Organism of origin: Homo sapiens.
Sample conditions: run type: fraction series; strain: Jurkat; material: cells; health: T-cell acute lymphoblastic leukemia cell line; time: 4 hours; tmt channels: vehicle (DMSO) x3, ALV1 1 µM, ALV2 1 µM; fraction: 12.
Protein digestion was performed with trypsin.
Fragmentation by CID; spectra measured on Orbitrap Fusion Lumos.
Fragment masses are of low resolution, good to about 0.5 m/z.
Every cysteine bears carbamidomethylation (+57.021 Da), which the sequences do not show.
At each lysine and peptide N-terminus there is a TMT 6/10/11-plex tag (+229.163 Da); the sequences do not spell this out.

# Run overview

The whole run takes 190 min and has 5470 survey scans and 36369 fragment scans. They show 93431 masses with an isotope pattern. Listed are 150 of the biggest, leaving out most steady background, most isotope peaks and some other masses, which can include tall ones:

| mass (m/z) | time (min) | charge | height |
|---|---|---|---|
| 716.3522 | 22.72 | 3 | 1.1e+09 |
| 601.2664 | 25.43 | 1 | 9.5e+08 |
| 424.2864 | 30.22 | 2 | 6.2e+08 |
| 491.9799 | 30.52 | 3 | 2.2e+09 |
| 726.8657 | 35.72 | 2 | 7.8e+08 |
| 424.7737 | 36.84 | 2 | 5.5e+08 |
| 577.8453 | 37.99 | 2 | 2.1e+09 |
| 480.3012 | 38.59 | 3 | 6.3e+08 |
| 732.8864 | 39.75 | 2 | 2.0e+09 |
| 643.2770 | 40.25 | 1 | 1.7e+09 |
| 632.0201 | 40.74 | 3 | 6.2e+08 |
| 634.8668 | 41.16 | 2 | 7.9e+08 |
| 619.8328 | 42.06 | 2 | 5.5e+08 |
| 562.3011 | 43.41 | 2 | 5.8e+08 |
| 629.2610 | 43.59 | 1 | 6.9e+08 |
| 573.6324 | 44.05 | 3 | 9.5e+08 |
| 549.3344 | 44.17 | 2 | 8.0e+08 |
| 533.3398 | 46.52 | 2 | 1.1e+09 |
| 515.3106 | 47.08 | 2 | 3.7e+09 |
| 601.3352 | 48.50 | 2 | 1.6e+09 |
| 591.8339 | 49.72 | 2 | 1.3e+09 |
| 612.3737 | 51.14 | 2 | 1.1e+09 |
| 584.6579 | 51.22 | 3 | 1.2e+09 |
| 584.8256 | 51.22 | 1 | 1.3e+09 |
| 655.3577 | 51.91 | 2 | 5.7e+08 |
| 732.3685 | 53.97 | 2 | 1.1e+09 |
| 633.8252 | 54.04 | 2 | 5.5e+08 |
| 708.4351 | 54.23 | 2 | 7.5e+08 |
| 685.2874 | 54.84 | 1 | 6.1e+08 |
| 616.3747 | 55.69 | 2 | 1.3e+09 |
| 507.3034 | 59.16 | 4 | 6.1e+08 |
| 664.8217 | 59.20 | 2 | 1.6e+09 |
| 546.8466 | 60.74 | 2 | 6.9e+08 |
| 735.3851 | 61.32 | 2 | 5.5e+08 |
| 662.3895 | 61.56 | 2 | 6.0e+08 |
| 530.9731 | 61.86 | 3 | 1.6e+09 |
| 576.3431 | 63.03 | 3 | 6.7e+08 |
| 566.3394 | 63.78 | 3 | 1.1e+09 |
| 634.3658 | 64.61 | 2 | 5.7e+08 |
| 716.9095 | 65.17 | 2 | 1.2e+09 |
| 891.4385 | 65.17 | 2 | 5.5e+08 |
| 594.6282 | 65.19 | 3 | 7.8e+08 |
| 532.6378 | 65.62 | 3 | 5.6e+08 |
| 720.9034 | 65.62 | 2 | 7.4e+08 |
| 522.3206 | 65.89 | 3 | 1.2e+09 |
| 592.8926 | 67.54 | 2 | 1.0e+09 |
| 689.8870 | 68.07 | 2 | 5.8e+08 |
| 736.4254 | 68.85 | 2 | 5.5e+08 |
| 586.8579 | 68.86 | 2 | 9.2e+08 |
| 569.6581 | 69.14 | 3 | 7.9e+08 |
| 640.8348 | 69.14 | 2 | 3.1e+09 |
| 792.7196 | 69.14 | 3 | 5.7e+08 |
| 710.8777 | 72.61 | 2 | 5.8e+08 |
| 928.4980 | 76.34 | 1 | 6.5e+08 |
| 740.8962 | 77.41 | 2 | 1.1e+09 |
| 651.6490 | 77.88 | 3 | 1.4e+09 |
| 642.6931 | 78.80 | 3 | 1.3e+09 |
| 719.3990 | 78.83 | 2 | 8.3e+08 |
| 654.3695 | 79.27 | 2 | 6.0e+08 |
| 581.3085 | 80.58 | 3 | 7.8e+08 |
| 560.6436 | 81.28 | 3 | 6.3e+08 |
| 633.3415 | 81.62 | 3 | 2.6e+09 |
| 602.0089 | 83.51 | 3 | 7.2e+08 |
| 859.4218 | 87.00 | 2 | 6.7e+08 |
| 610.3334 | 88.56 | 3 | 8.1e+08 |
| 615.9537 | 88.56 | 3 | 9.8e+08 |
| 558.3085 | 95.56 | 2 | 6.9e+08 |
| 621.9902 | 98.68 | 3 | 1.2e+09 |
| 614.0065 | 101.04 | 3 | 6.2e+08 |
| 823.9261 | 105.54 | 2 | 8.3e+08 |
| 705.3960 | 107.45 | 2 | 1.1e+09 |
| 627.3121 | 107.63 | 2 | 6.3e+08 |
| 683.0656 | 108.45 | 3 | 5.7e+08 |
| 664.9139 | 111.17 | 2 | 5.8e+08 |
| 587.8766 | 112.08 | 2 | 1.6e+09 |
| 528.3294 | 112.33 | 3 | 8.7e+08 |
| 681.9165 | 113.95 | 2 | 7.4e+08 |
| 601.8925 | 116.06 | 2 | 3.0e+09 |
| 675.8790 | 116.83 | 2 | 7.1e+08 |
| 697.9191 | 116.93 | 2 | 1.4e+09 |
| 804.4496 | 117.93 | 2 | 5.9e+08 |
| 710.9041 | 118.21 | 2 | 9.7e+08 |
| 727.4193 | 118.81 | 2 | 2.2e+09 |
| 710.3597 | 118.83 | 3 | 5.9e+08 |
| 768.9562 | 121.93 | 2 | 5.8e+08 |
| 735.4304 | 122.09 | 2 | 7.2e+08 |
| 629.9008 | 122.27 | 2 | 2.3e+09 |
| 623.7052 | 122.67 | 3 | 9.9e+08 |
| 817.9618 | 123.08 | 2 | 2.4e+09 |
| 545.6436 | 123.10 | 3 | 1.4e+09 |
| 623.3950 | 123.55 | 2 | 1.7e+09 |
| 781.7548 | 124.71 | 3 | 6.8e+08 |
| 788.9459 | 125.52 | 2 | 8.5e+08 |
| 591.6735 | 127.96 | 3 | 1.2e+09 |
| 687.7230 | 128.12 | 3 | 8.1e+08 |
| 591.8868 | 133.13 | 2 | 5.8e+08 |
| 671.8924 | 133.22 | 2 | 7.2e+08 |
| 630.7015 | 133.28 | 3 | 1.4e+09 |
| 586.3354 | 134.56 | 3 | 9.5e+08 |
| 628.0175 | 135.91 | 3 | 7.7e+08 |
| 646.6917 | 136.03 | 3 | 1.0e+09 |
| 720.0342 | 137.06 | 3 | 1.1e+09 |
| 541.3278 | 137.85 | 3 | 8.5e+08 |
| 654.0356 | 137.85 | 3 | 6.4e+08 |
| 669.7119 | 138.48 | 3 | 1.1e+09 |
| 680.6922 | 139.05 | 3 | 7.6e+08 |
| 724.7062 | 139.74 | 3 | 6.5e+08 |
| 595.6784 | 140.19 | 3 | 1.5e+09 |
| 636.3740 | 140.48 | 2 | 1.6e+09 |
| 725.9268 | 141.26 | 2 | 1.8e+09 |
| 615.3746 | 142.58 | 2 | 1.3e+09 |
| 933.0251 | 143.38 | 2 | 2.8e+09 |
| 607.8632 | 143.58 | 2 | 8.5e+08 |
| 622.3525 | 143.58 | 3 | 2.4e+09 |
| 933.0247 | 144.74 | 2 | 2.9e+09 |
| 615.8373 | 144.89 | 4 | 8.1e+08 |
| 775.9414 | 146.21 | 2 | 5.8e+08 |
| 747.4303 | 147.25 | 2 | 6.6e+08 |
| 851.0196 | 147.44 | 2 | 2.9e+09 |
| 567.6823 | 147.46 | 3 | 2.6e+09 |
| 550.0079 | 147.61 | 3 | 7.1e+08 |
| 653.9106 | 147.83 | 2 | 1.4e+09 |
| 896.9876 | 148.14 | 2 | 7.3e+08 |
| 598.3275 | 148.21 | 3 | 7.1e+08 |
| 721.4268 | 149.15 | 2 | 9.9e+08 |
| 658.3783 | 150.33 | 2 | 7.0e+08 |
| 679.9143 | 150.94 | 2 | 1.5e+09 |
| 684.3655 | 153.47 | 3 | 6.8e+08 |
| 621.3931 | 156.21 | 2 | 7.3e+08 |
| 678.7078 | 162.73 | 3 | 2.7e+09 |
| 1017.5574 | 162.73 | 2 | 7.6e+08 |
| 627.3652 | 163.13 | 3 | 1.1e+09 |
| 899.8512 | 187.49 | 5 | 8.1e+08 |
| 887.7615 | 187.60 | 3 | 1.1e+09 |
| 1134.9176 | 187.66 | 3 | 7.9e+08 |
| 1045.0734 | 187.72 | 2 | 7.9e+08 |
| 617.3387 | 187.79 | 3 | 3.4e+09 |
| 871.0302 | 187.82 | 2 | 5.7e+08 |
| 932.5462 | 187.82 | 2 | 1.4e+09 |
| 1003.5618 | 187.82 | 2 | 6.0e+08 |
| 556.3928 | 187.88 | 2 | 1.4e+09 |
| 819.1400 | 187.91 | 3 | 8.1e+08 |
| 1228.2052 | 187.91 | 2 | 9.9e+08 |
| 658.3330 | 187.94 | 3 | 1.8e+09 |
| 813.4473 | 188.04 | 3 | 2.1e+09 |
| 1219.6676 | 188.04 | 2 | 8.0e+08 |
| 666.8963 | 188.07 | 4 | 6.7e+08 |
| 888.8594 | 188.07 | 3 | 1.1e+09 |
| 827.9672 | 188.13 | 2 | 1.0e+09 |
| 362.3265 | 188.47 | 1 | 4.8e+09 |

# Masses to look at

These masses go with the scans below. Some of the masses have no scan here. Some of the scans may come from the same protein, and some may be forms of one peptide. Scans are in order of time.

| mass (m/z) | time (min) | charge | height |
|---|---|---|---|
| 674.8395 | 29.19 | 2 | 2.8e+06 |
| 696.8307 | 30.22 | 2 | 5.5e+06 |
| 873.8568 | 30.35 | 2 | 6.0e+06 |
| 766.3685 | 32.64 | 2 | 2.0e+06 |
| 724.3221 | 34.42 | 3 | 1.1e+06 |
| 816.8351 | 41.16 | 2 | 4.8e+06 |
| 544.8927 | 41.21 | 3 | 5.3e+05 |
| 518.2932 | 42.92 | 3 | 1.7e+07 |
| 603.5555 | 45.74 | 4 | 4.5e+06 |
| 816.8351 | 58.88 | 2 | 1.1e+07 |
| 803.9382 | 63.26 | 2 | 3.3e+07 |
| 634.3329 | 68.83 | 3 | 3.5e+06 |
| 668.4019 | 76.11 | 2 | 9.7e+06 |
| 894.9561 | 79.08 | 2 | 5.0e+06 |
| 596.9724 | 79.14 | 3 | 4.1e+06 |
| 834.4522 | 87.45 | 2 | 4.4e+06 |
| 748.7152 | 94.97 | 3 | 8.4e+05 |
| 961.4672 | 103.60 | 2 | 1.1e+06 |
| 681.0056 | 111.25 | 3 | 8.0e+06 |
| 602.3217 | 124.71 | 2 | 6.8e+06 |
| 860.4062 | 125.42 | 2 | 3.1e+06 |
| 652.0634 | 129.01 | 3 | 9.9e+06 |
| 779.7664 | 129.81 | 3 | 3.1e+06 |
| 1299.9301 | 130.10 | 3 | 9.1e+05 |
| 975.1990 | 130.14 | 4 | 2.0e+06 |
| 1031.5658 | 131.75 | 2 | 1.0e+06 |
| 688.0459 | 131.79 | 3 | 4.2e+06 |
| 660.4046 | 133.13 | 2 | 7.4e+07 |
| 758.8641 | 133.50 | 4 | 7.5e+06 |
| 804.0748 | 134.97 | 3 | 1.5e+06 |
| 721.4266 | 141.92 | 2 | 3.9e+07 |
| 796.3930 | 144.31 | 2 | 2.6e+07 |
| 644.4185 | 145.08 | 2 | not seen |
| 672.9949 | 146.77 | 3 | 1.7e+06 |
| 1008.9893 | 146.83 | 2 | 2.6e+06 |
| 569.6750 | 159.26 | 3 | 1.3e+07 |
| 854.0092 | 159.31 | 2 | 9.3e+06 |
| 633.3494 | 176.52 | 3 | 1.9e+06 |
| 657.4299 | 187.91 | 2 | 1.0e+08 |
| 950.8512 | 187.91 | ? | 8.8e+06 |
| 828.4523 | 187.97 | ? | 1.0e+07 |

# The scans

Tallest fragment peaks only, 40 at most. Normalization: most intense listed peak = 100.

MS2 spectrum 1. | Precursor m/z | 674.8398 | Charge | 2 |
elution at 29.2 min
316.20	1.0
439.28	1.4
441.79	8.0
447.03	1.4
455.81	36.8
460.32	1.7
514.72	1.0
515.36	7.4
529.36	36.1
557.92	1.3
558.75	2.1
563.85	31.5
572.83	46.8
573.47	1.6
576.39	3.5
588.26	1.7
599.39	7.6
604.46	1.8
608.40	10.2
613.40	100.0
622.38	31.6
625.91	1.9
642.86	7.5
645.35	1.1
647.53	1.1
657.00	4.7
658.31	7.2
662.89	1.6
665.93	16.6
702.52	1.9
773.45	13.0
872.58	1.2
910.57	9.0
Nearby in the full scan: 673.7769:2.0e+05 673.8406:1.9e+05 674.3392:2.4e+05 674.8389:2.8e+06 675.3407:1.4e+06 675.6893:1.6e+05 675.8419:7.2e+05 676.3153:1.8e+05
Best match: TEQGGAHFSVS - firm
Fragment assignments:
572.83: b9++
455.81: b7++
529.36: b8++
622.38: b10++
665.93: precursor-H2O++
773.45: b6
910.57: b7
576.39: y5
439.28: y4

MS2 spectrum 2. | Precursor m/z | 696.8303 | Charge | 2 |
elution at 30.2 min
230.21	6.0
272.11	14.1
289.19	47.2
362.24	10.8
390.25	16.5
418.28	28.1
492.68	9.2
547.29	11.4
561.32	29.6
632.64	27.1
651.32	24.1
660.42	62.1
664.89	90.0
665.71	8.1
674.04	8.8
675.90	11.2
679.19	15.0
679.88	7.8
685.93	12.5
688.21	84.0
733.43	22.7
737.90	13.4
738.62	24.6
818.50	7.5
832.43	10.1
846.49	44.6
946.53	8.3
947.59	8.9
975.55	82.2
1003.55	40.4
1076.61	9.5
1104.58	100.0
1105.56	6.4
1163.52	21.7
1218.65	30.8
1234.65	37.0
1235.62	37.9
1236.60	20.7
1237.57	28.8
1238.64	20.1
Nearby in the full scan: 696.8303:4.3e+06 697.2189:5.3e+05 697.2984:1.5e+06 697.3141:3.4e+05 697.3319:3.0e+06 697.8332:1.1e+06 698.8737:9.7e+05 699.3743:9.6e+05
Best match: CGNVWEENR - firm
Fragment assignments:
1104.58: b7
688.21: precursor-H2O++
975.55: b6
660.42: b4
289.19: y2
846.49: b5
1003.55: y8
1218.65: b8
561.32: b3
418.28: y3
733.43: y5
390.25: b1
272.11: y2-NH3
547.29: y4
362.24: a1
832.43: y6
1076.61: a7
946.53: y7
818.50: a5
1105.56: b7 isotope

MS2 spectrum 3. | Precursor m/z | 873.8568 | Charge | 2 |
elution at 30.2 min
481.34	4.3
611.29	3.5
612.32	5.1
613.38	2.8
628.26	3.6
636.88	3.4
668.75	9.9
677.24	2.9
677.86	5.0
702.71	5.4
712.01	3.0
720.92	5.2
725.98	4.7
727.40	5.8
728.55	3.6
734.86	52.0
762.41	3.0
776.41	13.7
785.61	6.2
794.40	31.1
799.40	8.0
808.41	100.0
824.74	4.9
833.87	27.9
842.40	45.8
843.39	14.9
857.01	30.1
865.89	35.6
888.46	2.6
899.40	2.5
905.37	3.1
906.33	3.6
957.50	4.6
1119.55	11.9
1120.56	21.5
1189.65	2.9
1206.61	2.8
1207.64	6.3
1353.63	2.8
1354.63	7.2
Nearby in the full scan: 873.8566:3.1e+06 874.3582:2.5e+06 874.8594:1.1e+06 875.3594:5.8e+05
Best match: GGHMDDGGYSM(ox)NFN - firm
Fragment assignments:
842.40: b6
843.39: b6 isotope
1119.55: b9
727.40: b5
612.32: b4
481.34: b3
628.26: y5
611.29: y5-NH3
905.37: y8
1206.61: b10
1353.63: b11
888.46: y8-NH3
899.40: b7

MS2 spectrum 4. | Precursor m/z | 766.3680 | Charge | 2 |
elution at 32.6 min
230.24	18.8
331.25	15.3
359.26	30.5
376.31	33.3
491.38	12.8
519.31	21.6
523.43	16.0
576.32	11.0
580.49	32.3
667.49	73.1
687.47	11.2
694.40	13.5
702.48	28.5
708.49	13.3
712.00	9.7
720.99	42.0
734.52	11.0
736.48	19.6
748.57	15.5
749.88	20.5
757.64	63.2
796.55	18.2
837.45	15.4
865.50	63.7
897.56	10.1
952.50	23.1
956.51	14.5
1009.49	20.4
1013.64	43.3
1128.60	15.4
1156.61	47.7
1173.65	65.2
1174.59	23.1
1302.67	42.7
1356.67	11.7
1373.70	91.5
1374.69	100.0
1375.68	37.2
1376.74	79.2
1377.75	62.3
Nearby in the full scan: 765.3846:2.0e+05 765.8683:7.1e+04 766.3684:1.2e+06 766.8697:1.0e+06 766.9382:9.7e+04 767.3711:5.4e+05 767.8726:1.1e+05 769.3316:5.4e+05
Best match: ECGCESGFK - firm
Fragment assignments:
667.49: y4
1173.65: y8
865.50: b5
757.64: precursor-H2O++
1156.61: b8
1013.64: y7
376.31: y1
580.49: y3
359.26: b1
952.50: b6
1174.59: y8 isotope
519.31: b2
1009.49: b7
736.48: b4
796.55: y5
523.43: y2
837.45: a5
1128.60: a8
331.25: a1
956.51: y6
491.38: a2
576.32: b3

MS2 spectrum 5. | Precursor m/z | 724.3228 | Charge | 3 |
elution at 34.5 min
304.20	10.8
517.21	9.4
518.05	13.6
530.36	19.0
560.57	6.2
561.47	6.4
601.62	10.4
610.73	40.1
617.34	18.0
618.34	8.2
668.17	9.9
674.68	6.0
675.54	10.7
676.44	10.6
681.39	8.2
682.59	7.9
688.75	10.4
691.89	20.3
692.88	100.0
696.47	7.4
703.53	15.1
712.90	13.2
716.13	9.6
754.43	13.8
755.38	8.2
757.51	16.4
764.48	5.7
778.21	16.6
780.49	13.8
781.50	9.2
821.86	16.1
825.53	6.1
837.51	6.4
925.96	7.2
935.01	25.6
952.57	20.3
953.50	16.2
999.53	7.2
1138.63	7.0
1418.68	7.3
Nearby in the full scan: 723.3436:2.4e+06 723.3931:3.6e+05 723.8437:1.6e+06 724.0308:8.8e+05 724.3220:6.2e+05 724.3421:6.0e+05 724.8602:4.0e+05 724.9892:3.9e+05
Best match: CQYVGN(deam)CSFAHSPEER - firm
Fragment assignments:
610.73: y10++
952.57: b6
530.36: y4
617.34: y5
778.21: b11++
780.49: b4
754.43: y6
304.20: y2
668.17: y11++
681.39: b3
618.34: y5 isotope
755.38: y6 isotope
696.47: y12++
837.51: b5
825.53: y7

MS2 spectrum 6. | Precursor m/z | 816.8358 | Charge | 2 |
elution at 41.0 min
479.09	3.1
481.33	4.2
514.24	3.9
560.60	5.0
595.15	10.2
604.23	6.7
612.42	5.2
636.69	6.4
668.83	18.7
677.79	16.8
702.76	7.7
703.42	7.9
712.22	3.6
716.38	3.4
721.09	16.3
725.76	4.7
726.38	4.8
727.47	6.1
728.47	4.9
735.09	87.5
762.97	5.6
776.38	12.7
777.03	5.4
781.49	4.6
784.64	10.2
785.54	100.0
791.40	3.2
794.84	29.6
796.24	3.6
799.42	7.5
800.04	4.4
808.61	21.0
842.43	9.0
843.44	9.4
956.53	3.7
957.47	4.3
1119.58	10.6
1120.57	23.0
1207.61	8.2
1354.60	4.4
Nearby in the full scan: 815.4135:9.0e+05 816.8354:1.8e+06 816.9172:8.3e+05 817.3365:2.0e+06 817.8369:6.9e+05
Relative to scan 3, the neutral mass is about 114.04 Da lighter. The peaks in common include that scan's b3, b4, b5, b6 and b9. Moved by the same mass: scan 3's y5 to 514.24 (y4 here), y8 to 791.40 (y7 here).
Best match: GGHMDDGGYSM(ox)NF - firm
Fragment assignments:
1119.58: b9
842.43: b6
727.47: b5
612.42: b4
481.33: b3
514.24: y4
956.53: b8
716.38: y6-H2O
791.40: y7

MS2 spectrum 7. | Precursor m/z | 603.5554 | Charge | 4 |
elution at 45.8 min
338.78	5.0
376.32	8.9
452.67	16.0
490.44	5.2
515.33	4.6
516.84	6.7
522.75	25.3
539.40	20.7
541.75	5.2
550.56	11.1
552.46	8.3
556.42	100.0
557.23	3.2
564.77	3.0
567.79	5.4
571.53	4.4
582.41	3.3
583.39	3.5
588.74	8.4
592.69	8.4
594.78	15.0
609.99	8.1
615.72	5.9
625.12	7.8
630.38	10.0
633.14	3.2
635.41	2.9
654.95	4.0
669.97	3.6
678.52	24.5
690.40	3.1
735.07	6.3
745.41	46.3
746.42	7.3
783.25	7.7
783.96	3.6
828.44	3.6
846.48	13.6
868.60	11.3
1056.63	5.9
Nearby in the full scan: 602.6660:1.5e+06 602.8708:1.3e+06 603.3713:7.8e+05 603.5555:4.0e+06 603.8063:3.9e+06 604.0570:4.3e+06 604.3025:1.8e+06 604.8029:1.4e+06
Best match: GLDDDTPLHDAANNGHYK - firm
Fragment assignments:
556.42: y13+++
745.41: b5
522.75: y12+++
678.52: y10++
539.40: y2
452.67: y10+++
594.78: y14+++
846.48: b6
868.60: b15++
630.38: b4
376.32: y1
552.46: y8++
609.99: y9++
746.42: b5 isotope
735.07: y11++
1056.63: b8
338.78: y3++
515.33: b3
654.95: b10++
828.44: b6-H2O
690.40: b11++

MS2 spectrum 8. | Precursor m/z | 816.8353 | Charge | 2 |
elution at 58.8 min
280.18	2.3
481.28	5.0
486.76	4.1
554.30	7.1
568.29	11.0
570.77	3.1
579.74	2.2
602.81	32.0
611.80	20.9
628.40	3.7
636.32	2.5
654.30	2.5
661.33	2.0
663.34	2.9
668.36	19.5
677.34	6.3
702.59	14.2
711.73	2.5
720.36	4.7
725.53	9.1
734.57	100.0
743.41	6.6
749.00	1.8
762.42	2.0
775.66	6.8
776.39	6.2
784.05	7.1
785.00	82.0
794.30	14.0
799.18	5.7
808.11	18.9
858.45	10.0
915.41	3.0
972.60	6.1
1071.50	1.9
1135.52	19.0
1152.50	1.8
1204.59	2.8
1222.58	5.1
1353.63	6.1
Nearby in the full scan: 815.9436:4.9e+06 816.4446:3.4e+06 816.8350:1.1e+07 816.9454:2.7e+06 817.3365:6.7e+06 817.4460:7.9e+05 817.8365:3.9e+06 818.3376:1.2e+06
Best match: GGHM(ox)DDGGYSMNF - firm
Fragment assignments:
734.57: b12++
602.81: b10-H2O++
611.80: b10++
668.36: b11-H2O++
1135.52: b9
808.11: precursor-H2O++
568.29: b9++
858.45: b6
725.53: b5-H2O or b12-H2O++
743.41: b5
677.34: b11++
1353.63: b11
972.60: b8
1222.58: b10
486.76: b8++
628.40: b4
915.41: b7
1204.59: b10-H2O
636.32: y11-H2O++
280.18: y2
661.33: y5
1152.50: y10

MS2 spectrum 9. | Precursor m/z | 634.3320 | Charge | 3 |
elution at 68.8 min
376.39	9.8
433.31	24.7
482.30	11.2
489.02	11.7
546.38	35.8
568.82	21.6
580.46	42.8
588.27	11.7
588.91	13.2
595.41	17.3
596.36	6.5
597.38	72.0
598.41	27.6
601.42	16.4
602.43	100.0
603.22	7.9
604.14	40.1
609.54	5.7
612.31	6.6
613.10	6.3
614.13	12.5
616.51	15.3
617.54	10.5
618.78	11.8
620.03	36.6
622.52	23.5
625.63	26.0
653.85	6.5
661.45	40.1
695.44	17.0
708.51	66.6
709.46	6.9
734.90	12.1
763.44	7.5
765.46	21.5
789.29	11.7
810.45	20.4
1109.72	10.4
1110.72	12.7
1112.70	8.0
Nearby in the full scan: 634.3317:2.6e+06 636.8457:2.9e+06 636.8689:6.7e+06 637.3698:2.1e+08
Best match: DHLIGPNDN(deam)DFGK - good
Fragment assignments:
597.38: y9++
708.51: b4
580.46: y3
661.45: b10++
604.14: b9++
546.38: b8++
433.31: y2
568.82: y8++
765.46: b5
810.45: y5
595.41: b3
695.44: y4
734.90: b11++
489.02: b7++
482.30: b2
376.39: y1
763.44: b12++
709.46: b4 isotope
653.85: y10++
596.36: b3 isotope

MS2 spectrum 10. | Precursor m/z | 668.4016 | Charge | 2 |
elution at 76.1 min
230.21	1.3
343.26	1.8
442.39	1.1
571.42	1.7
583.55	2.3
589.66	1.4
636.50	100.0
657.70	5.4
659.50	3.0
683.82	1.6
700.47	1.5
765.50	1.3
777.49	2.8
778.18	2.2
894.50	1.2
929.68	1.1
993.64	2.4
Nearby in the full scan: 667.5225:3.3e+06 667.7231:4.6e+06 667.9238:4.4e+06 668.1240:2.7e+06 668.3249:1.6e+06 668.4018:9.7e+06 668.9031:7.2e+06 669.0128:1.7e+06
Best match: IVEEM(ox)LK - firm
Fragment assignments:
636.50: y3
659.50: precursor-H2O++
993.64: y6
571.42: b3
700.47: b4
442.39: b2

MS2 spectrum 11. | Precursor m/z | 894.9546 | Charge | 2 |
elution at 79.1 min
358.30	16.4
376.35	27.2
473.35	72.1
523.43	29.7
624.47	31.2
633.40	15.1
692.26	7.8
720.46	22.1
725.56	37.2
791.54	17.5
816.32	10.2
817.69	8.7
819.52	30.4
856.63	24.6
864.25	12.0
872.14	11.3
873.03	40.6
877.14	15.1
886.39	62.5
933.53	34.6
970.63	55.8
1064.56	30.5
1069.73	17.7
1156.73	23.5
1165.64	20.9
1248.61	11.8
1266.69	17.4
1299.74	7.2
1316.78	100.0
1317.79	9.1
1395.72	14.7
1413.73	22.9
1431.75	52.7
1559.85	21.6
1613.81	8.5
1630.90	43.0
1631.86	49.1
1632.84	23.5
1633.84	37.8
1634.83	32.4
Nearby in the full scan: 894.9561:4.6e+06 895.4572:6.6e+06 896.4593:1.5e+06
Best match: QDCSVNMTTFK - firm
Fragment assignments:
1316.78: y9
473.35: b2
886.39: precursor-H2O++
970.63: y6
1431.75: y10
725.56: y4
933.53: b6
624.47: y3
1064.56: b7
819.52: b5
523.43: y2
376.35: y1
856.63: y5
1156.73: y8
1413.73: b10
720.46: b4
1165.64: b8
1069.73: y7
791.54: a5
1266.69: b9
358.30: b1
633.40: b3
1395.72: b10-H2O
1248.61: b9-H2O
1317.79: y9 isotope
692.26: a4
1299.74: y9-NH3

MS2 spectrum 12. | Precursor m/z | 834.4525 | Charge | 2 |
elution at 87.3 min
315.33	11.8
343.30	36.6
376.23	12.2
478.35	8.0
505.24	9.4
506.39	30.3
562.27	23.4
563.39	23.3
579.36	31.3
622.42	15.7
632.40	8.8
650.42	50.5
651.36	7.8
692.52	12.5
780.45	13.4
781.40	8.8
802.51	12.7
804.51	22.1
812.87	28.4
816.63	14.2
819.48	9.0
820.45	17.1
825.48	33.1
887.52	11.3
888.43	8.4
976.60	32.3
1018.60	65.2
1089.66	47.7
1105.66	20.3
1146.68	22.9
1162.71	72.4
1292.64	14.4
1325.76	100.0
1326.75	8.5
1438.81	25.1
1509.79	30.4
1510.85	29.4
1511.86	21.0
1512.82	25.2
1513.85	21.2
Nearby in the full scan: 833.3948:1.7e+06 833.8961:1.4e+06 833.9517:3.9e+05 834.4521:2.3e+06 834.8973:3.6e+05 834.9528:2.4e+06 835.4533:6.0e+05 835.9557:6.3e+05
Best match: LYGSPTQIGPSYR - firm
Fragment assignments:
1325.76: y12
1162.71: y11
1018.60: y9
650.42: b4
1089.66: b8
343.30: b1
825.48: precursor-H2O++
976.60: b7
579.36: y5
506.39: b2
562.27: y5-NH3
563.39: b3
1146.68: b9
1105.66: y10
820.45: y7
622.42: a4
802.51: y7-H2O
692.52: y6
315.33: a1
505.24: y4-NH3
632.40: b4-H2O
1326.75: y12 isotope
478.35: a2
651.36: b4 isotope

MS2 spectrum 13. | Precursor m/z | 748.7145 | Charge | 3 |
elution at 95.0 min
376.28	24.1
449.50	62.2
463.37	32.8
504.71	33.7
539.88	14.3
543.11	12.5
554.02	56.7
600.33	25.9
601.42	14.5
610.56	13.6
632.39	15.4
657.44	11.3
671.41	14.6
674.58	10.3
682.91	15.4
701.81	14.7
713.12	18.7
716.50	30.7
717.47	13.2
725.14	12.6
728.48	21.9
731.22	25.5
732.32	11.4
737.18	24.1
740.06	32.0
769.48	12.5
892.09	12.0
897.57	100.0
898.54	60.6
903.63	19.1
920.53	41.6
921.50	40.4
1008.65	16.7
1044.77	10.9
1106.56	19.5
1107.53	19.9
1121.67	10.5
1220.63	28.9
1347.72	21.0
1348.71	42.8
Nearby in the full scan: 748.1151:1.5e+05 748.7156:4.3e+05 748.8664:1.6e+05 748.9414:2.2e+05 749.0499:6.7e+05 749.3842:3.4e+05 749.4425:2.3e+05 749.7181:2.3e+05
Best match: ELCCQWLQPEAHSK - firm
Fragment assignments:
897.57: y6
449.50: y6++
898.54: y6 isotope
554.02: b6++
920.53: b5
463.37: y2
600.33: y3
376.28: y1
1347.72: b8
1106.56: b6
632.39: b3
671.41: y4
610.56: b7++
1121.67: y8-NH3
674.58: b8++

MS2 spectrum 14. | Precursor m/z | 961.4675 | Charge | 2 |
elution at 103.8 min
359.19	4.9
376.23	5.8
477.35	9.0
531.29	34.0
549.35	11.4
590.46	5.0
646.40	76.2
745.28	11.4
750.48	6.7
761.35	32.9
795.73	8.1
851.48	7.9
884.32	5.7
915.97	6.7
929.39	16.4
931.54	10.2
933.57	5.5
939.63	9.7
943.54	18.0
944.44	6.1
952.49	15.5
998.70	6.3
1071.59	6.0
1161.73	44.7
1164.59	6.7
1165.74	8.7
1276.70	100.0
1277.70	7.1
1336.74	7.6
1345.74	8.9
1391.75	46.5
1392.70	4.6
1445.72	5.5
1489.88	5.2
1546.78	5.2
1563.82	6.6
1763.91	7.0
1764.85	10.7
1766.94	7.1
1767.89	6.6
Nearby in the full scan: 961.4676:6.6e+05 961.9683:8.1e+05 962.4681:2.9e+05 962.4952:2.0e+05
Best match: EGDN(deam)DYFTCITK - firm
Fragment assignments:
1276.70: y8
646.40: b4
1391.75: y9
1161.73: y7
531.29: b3
761.35: b5
952.49: precursor-H2O++
477.35: y2
851.48: y5
1277.70: y8 isotope
750.48: y4
1563.82: y11
998.70: y6
1071.59: b7
376.23: y1
1445.72: b10
590.46: y3
359.19: b1
1392.70: y9 isotope

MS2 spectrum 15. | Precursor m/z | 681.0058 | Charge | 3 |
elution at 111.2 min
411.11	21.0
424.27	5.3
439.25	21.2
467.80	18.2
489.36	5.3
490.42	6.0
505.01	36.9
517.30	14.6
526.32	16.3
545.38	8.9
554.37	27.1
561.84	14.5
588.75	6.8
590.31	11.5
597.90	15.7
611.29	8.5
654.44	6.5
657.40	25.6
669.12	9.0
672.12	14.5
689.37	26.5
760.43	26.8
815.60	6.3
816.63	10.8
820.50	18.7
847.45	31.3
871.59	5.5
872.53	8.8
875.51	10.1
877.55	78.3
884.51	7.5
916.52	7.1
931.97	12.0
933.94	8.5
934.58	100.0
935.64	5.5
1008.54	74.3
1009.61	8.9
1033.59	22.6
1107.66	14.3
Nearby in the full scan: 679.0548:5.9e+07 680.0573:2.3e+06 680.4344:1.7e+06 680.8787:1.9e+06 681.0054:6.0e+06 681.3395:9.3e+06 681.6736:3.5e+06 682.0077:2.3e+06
Best match: IGEGAYGMVSSAYDHVR - firm
Fragment assignments:
877.55: b7
1008.54: b8
505.01: b8++
847.45: y7
554.37: b9++
760.43: y6
689.37: y5
657.40: b5
1033.59: y9
439.25: b7++
820.50: b6
467.80: y8++
526.32: y4
597.90: b10++
517.30: y9++
1107.66: b9
875.51: b15-H2O++
545.38: b9-H2O++
1009.61: b8 isotope
933.94: b16++
611.29: y11++
884.51: b15++
916.52: y8-H2O
424.27: y7++

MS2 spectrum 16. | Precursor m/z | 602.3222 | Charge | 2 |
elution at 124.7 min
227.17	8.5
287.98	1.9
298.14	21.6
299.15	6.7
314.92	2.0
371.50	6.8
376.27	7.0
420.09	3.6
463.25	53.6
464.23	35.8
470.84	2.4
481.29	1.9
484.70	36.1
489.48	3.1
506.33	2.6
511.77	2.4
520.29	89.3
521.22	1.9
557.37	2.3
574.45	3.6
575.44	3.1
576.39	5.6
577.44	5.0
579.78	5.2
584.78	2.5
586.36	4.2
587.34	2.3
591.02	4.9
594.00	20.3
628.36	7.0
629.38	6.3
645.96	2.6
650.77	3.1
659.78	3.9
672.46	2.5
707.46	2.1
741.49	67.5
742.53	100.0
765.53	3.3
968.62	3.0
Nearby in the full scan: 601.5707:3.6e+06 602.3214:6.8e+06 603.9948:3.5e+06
Best match: HNFLPEAF - good
Fragment assignments:
741.49: b4
463.25: y4
484.70: b6++
628.36: b3
576.39: y5
481.29: b2

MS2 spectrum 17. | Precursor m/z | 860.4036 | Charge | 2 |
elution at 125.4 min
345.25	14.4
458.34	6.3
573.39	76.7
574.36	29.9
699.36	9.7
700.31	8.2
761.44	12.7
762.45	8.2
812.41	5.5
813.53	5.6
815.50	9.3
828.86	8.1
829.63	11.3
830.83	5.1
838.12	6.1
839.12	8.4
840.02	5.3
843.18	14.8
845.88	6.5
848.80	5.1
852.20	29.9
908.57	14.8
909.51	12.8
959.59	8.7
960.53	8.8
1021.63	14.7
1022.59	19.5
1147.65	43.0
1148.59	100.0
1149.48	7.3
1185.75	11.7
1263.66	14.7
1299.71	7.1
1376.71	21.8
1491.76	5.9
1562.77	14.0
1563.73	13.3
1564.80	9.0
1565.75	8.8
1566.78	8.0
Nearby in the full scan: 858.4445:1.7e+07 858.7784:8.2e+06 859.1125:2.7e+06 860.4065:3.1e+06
Best match: DLDGMFIYNCSR - firm
Fragment assignments:
573.39: b3
1147.65: y9
908.57: b6
1021.63: b7
345.25: b1
761.44: b5
699.36: y5
959.59: y7
458.34: b2
812.41: y6

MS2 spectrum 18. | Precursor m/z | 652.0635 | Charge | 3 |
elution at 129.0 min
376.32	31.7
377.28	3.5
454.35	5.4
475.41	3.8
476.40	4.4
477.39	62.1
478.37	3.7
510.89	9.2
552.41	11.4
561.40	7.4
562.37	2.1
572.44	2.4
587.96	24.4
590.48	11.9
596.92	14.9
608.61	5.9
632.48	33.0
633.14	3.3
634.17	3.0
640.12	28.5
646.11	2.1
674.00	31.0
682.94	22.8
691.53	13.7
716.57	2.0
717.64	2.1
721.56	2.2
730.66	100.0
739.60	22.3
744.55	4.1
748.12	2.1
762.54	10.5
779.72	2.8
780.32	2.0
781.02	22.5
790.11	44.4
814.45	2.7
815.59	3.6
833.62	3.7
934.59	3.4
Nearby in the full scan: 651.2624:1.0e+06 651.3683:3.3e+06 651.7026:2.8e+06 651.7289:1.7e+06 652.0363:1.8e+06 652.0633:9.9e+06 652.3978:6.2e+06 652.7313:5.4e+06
Best match: EVHLAQLTAATLTK - firm
Fragment assignments:
730.66: b12-H2O++
477.39: y2
790.11: b13++
632.48: b10++
376.32: y1
674.00: b11-H2O++
587.96: b9-H2O++
682.94: b11++
781.02: b13-H2O++
739.60: b12++
596.92: b9++
691.53: y4
590.48: y3
552.41: b8-H2O++
762.54: y5
510.89: b7++
561.40: b8++
454.35: b6++
744.55: y5-H2O
833.62: y6
478.37: y2 isotope
815.59: y6-H2O
377.28: y1 isotope
934.59: y7
572.44: y3-H2O

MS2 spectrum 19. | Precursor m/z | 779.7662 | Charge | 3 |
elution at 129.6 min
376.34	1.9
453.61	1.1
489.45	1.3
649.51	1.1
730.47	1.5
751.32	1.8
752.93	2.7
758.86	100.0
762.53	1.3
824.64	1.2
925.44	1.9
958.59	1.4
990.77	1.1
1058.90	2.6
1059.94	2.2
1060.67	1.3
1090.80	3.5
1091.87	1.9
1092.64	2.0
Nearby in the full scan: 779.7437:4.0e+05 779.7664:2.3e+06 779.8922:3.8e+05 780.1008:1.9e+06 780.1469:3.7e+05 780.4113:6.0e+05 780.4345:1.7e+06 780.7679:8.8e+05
Best match: EVNLRPQM(ox)SQFLCLK - good
Fragment assignments: nothing assigned

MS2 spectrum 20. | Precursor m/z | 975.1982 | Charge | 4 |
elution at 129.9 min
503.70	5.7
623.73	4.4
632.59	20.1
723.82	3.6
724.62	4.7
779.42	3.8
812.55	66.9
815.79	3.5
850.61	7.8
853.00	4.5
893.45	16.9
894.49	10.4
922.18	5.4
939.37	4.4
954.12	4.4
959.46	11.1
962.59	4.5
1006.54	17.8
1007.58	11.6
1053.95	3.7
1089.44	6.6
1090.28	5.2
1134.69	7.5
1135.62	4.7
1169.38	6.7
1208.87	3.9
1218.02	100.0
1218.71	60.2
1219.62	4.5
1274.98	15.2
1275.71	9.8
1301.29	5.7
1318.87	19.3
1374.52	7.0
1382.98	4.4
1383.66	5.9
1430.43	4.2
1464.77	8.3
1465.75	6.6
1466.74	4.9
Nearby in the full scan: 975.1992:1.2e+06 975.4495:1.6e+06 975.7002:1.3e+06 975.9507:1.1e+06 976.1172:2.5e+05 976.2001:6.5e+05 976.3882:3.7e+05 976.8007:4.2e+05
Best match: SMSEDGGLQESNPCADDFVSASTADVSHTNLGTIR - good
Fragment assignments:
1218.02: y23++
812.55: y23+++
632.59: b10++
1006.54: b8
893.45: b7
1274.98: y24++
1007.58: b8 isotope
894.49: b7 isotope
1464.77: b12
1134.69: b9
1089.44: y21++
1465.75: b12 isotope
1135.62: b9 isotope
1382.98: y26++
779.42: b5

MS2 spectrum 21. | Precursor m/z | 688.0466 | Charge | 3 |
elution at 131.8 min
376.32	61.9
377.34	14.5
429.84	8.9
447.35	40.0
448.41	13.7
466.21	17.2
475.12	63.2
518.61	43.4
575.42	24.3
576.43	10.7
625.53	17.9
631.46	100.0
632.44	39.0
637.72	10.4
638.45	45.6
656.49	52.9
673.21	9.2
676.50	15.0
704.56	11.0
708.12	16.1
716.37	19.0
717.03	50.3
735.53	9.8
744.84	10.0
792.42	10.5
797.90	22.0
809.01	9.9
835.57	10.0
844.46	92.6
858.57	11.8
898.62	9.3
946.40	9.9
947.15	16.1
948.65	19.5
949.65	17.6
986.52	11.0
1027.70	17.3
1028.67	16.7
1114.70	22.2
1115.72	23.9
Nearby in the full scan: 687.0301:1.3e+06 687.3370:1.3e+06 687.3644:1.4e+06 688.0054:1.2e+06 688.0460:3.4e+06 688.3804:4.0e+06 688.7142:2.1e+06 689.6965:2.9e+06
Best match: SNSIPGIESPFEQAK - firm
Fragment assignments:
631.46: b4
475.12: y6++
376.32: y1
518.61: y7++
447.35: y2
632.44: b4 isotope
575.42: y3
1114.70: b9
948.65: y6
716.37: y11++
1027.70: b8
377.34: y1 isotope
448.41: y2 isotope
704.56: y4
576.43: y3 isotope
735.53: b12-H2O++
898.62: b7

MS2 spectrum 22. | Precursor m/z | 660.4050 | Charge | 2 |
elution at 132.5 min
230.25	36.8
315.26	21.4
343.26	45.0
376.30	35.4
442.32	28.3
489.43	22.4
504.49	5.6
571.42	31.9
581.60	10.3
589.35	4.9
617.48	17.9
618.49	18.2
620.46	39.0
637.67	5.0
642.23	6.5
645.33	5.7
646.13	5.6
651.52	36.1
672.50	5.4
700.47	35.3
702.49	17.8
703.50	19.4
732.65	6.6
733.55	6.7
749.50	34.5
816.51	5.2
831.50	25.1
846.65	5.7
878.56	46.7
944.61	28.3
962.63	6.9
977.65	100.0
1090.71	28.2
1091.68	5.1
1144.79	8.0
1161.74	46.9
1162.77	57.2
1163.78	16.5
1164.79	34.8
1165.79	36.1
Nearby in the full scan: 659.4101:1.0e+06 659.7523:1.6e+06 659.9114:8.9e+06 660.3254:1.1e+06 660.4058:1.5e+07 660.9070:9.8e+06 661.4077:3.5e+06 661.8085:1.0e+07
Relative to scan 10, this peptide measures about 15.99 Da lighter. The peaks in common include scan 10's b2, b3 and b4. Shifted by that mass: scan 10's y3 to 620.46, y6 to 977.65.
Best match: IVEEMLK - firm
Fragment assignments:
977.65: y6
878.56: y5
343.26: b1
620.46: y3
651.52: precursor-H2O++
376.30: y1
700.47: b4
749.50: y4
571.42: b3
442.32: b2
944.61: b6
831.50: b5
489.43: y2
315.26: a1
672.50: a4

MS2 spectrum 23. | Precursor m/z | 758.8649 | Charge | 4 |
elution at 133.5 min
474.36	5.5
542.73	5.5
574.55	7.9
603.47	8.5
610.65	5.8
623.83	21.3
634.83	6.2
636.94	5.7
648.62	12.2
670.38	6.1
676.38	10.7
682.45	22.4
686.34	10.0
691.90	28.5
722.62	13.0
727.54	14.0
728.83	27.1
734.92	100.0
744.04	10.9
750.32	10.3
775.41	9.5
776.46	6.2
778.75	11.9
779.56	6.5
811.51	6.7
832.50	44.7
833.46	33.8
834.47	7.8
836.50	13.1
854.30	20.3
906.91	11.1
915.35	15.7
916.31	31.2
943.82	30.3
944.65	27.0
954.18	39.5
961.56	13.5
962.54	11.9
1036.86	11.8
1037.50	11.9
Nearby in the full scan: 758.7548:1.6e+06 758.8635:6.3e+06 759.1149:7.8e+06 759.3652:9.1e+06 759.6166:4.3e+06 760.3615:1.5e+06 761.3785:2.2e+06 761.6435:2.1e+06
Best match: HVTENRDDVFLDGTGWEGGDEWIR - good
Fragment assignments:
832.50: y7
943.82: b15++
915.35: b14++
961.56: y8
648.62: b9++
778.75: b11++
1036.86: b16++
775.41: y6
603.47: y4
574.55: y9++
474.36: y3

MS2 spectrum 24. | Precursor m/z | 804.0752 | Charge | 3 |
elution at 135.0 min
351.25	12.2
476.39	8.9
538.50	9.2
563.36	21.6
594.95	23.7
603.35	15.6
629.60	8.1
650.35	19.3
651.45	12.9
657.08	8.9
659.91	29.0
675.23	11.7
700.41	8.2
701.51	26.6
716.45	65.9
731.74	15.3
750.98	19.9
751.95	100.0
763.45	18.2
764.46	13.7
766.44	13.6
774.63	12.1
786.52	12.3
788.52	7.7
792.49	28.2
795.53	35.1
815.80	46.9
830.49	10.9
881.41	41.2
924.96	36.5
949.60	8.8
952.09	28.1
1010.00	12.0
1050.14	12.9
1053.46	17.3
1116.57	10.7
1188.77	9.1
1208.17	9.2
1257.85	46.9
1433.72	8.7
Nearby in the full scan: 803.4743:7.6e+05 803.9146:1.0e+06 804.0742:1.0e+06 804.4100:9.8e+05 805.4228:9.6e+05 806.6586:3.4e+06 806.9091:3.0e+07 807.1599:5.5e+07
Best match: SGSADGEQNLCLSVLSSTSLR - good
Fragment assignments:
716.45: y13-H2O++
815.80: b14-H2O++
881.41: b15++
594.95: b10++
563.36: y5
650.35: y6
763.45: y7
731.74: b12++
675.23: b11++
538.50: b9++
1188.77: b10
476.39: y4
949.60: y9

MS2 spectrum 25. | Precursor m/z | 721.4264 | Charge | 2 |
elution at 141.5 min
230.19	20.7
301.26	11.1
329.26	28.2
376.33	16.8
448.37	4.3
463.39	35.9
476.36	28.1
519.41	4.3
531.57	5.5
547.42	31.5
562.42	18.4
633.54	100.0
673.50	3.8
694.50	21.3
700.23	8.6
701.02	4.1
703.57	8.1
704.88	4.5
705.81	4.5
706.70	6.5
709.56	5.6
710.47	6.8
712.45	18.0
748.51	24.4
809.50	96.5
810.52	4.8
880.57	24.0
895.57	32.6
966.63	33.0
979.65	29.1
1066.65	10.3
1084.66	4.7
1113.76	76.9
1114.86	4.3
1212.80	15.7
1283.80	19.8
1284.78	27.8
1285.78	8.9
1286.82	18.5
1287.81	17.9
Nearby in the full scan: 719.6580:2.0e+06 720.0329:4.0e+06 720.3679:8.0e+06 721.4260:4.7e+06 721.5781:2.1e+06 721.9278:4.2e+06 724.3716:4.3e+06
Best match: VFAFDAVSK - firm
Fragment assignments:
633.54: y4
809.50: b5
1113.76: y8
463.39: y2
966.63: y7
895.57: y6
547.42: b3
979.65: b7
329.26: b1
476.36: b2
748.51: y5
880.57: b6
694.50: b4
562.42: y3
712.45: precursor-H2O++
376.33: y1
301.26: a1
1066.65: b8
810.52: b5 isotope
519.41: a3
1114.86: y8 isotope

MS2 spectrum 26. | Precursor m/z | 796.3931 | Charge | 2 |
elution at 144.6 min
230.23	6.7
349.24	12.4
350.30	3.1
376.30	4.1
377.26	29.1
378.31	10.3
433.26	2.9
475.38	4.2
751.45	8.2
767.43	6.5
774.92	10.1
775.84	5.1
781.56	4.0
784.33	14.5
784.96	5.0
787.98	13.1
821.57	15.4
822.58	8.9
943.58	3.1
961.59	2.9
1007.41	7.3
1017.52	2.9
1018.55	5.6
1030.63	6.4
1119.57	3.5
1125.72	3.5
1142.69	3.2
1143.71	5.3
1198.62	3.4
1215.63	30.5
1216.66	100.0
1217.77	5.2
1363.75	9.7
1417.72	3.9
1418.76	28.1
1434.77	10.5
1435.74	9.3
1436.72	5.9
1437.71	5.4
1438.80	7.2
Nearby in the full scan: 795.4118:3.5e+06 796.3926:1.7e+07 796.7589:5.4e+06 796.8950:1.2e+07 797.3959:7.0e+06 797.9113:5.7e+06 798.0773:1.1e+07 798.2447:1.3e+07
Best match: FPTGYFSICDR - good
Fragment assignments:
1215.63: y10
377.26: b1
349.24: a1
378.31: b1 isotope
767.43: a5
1417.72: b10
1198.62: y10-NH3
1142.69: b8
943.58: y7-NH3
1017.52: y8
433.26: y3-NH3

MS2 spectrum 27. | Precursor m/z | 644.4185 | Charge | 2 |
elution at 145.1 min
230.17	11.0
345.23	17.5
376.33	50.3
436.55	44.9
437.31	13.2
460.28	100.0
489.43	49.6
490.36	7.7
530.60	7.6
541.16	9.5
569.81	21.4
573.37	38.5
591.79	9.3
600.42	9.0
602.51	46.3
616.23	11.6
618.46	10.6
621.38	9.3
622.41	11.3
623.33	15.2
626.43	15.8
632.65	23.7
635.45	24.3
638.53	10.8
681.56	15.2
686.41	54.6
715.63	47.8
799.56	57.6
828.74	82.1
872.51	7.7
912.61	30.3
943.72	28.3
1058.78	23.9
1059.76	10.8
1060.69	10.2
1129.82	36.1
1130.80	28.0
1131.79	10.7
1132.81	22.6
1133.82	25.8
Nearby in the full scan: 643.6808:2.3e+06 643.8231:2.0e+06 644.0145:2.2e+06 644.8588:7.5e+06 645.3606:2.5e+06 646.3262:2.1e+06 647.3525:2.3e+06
Best match: DDILLLK - firm
Fragment assignments:
460.28: b2
828.74: y5
799.56: b5
686.41: b4
376.33: y1
489.43: y2
715.63: y4
602.51: y3
573.37: b3
912.61: b6
943.72: y6
635.45: precursor-H2O++
345.23: b1
490.36: y2 isotope

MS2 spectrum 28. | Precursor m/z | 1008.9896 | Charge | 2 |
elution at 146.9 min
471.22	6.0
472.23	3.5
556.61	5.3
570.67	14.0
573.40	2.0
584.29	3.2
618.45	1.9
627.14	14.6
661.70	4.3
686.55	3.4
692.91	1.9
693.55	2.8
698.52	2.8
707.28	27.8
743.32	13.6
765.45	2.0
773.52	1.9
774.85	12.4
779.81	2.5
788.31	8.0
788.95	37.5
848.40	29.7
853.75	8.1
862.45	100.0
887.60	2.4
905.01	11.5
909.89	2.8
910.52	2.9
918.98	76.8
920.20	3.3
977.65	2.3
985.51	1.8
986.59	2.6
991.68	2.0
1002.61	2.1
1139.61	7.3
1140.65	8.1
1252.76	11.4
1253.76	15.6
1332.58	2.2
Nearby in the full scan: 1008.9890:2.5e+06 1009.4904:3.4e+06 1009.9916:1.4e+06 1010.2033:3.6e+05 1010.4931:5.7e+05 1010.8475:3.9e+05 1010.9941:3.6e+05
Best match: SQQLSNDHICYFLY - firm
Fragment assignments:
707.28: b10++
627.14: b9++
570.67: b8++
1252.76: b9
1139.61: b8
686.55: b4
887.60: b6
1002.61: b7
573.40: b3
765.45: y5
773.52: b5
985.51: b7-NH3

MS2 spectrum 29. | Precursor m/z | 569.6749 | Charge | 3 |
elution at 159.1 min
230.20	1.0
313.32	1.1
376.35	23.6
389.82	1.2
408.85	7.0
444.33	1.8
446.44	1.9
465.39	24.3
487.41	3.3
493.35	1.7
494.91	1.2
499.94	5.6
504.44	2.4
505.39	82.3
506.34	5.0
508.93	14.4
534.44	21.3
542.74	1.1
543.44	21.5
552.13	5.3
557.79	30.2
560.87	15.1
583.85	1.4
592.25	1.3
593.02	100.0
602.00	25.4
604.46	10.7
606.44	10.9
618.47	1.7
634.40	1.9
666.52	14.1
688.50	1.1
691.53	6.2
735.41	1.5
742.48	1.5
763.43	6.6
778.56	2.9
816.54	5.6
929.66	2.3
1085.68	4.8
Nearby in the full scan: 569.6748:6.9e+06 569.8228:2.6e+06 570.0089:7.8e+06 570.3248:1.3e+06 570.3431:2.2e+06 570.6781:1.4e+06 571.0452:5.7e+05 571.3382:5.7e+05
Best match: TLPFQLSSVEK - firm
Fragment assignments:
593.02: b9-H2O++
505.39: y2
602.00: b9++
465.39: b6++
376.35: y1
543.44: b8-H2O++
508.93: b7++
666.52: b10++
604.46: y3
408.85: b5++
691.53: y4
816.54: b5
499.94: b7-H2O++
506.34: y2 isotope
1085.68: b8-H2O
487.41: y2-H2O
778.56: y5
929.66: b6
444.33: b2
688.50: b4

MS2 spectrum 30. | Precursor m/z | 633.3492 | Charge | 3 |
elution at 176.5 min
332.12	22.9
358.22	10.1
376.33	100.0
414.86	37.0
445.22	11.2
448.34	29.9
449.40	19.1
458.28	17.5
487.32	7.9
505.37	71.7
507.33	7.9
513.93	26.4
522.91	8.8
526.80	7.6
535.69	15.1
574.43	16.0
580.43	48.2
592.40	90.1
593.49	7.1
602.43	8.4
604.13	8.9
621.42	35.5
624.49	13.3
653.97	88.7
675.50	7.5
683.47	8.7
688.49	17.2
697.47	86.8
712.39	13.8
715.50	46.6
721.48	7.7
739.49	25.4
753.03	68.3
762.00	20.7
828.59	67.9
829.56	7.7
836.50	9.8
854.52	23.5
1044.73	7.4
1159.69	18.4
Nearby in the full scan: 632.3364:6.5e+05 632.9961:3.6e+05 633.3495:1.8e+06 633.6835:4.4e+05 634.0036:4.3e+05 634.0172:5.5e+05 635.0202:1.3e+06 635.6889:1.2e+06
Best match: AFPGIISEDFSEK - firm
Fragment assignments:
376.33: y1
592.40: y3
653.97: b10++
697.47: b11++ or b5-H2O
505.37: y2
753.03: b12-H2O++
828.59: b6
580.43: b9++
715.50: b5
414.86: b6++
448.34: b2
513.93: b8-H2O++
739.49: y4
854.52: y5
762.00: b12++
1159.69: b9
458.28: b7++
688.49: b11-H2O++
574.43: y3-H2O or a4
535.69: y7++
836.50: y5-H2O
522.91: b8++
602.43: b4
487.32: y2-H2O
721.48: y4-H2O
829.56: b6 isotope
526.80: y7-H2O++
1044.73: b8
593.49: y3 isotope

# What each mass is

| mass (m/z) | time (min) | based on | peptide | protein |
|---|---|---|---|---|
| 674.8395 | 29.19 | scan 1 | TEQGGAHFSVS | XRCC5 |
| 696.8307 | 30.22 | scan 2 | CGNVWEENR | CEP152 |
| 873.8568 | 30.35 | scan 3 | GGHMDDGGYSM(ox)NFN | RBMX (or a close relative) |
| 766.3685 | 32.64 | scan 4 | ECGCESGFK | ANKRD11 |
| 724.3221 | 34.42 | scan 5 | CQYVGN(deam)CSFAHSPEER | ZC3H7A (or a close relative) |
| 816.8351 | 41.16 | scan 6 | GGHMDDGGYSM(ox)NF | RBMX (or a close relative) |
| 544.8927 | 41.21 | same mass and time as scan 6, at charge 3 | GGHMDDGGYSM(ox)NF | RBMX (or a close relative) |
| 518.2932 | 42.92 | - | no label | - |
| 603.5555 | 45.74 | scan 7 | GLDDDTPLHDAANNGHYK | ANKRD11 |
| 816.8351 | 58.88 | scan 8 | GGHM(ox)DDGGYSMNF | RBMX (or a close relative) |
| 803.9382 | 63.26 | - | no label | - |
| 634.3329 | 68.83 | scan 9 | DHLIGPNDN(deam)DFGK | ZC3H7A |
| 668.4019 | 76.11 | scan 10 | IVEEM(ox)LK | KIF15 |
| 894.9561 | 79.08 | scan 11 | QDCSVNMTTFK | VPS13A |
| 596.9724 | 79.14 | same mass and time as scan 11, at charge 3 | QDCSVNMTTFK | VPS13A |
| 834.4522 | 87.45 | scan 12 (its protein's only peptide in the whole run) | LYGSPTQIGPSYR | ASXL2 (rests on one peptide) |
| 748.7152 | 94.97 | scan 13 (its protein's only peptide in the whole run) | ELCCQWLQPEAHSK | ZNF446 (rests on one peptide) |
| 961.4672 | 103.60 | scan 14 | EGDN(deam)DYFTCITK | DNAJC2 |
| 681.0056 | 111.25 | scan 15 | IGEGAYGMVSSAYDHVR | MAPK3 |
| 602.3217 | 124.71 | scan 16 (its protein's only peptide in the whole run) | HNFLPEAF | EDEM3 (rests on one peptide) |
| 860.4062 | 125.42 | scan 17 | DLDGMFIYNCSR | MORC2 |
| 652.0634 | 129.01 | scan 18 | EVHLAQLTAATLTK | VPS13A |
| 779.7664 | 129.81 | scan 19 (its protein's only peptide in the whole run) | EVNLRPQM(ox)SQFLCLK | VAV1 (rests on one peptide) |
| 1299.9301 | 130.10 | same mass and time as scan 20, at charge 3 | SMSEDGGLQESNPCADDFVSASTADVSHTNLGTIR | AVL9 |
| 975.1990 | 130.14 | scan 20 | SMSEDGGLQESNPCADDFVSASTADVSHTNLGTIR | AVL9 |
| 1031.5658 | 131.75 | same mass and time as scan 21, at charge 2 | SNSIPGIESPFEQAK | XRCC5 |
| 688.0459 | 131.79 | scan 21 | SNSIPGIESPFEQAK | XRCC5 |
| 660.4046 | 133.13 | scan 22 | IVEEMLK | KIF15 |
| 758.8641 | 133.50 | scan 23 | HVTENRDDVFLDGTGWEGGDEWIR | AVL9 |
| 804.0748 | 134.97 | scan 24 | SGSADGEQNLCLSVLSSTSLR | KIF15 |
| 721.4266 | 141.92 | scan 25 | VFAFDAVSK | IRF2BPL |
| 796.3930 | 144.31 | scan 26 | FPTGYFSICDR | ZC3H7A |
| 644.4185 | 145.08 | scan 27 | DDILLLK | CEP152 |
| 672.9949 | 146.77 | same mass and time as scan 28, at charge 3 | SQQLSNDHICYFLY | MAPK3 |
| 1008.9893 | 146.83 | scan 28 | SQQLSNDHICYFLY | MAPK3 |
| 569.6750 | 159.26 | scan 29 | TLPFQLSSVEK | MORC2 |
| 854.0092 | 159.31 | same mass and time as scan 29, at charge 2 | TLPFQLSSVEK | MORC2 |
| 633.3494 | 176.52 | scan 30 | AFPGIISEDFSEK | ANKRD11 |
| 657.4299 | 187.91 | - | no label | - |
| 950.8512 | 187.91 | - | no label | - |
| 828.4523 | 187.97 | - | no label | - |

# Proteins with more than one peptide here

- Scans 1 and 21: 2 peptides of X-ray repair cross-complementing protein 5 (XRCC5, P13010). These scans cover residues 21-35 and 569-579 of its 732 residues.
- Scans 2 and 27: 2 peptides of Centrosomal protein of 152 kDa (CEP152, O94986). These scans cover residues 101-109 and 619-625 of its 1710 residues.
- Scans 3, 6 and 8: 2 peptides of RNA-binding motif protein, X chromosome (RBMX, P38159). These scans cover residues 126-139 of its 391 residues. Each could also come from a close relative.
- Scans 4, 7 and 30: 3 peptides of Ankyrin repeat domain-containing protein 11 (ANKRD11, Q6UB99). These scans cover residues 231-248, 978-986 and 1090-1102 of its 2663 residues.
- Scans 5, 9 and 26: 3 peptides of Zinc finger CCCH domain-containing protein 7A (ZC3H7A, Q8IWR0). These scans cover residues 784-799, 899-909 and 950-962 of its 971 residues. 1 of the peptides could also come from a close relative.
- Scans 10, 22 and 24: 2 peptides of Kinesin-like protein KIF15 (KIF15, Q9NS87). These scans cover residues 40-60 and 1259-1265 of its 1388 residues.
- Scans 11 and 18: 2 peptides of Intermembrane lipid transfer protein VPS13A (VPS13A, Q96RL7). These scans cover residues 610-623 and 872-882 of its 3174 residues.
- Scans 15 and 28: 2 peptides of Mitogen-activated protein kinase 3 (MAPK3, P27361). These scans cover residues 48-64 and 135-148 of its 379 residues.
- Scans 17 and 29: 2 peptides of ATPase MORC2 (MORC2, Q9Y6X9). These scans cover residues 378-389 and 507-517 of its 1032 residues.
- Scans 20 and 23: 2 peptides of Late secretory pathway protein AVL9 homolog (AVL9, Q8NBF6). These scans cover residues 244-278 and 483-506 of its 648 residues.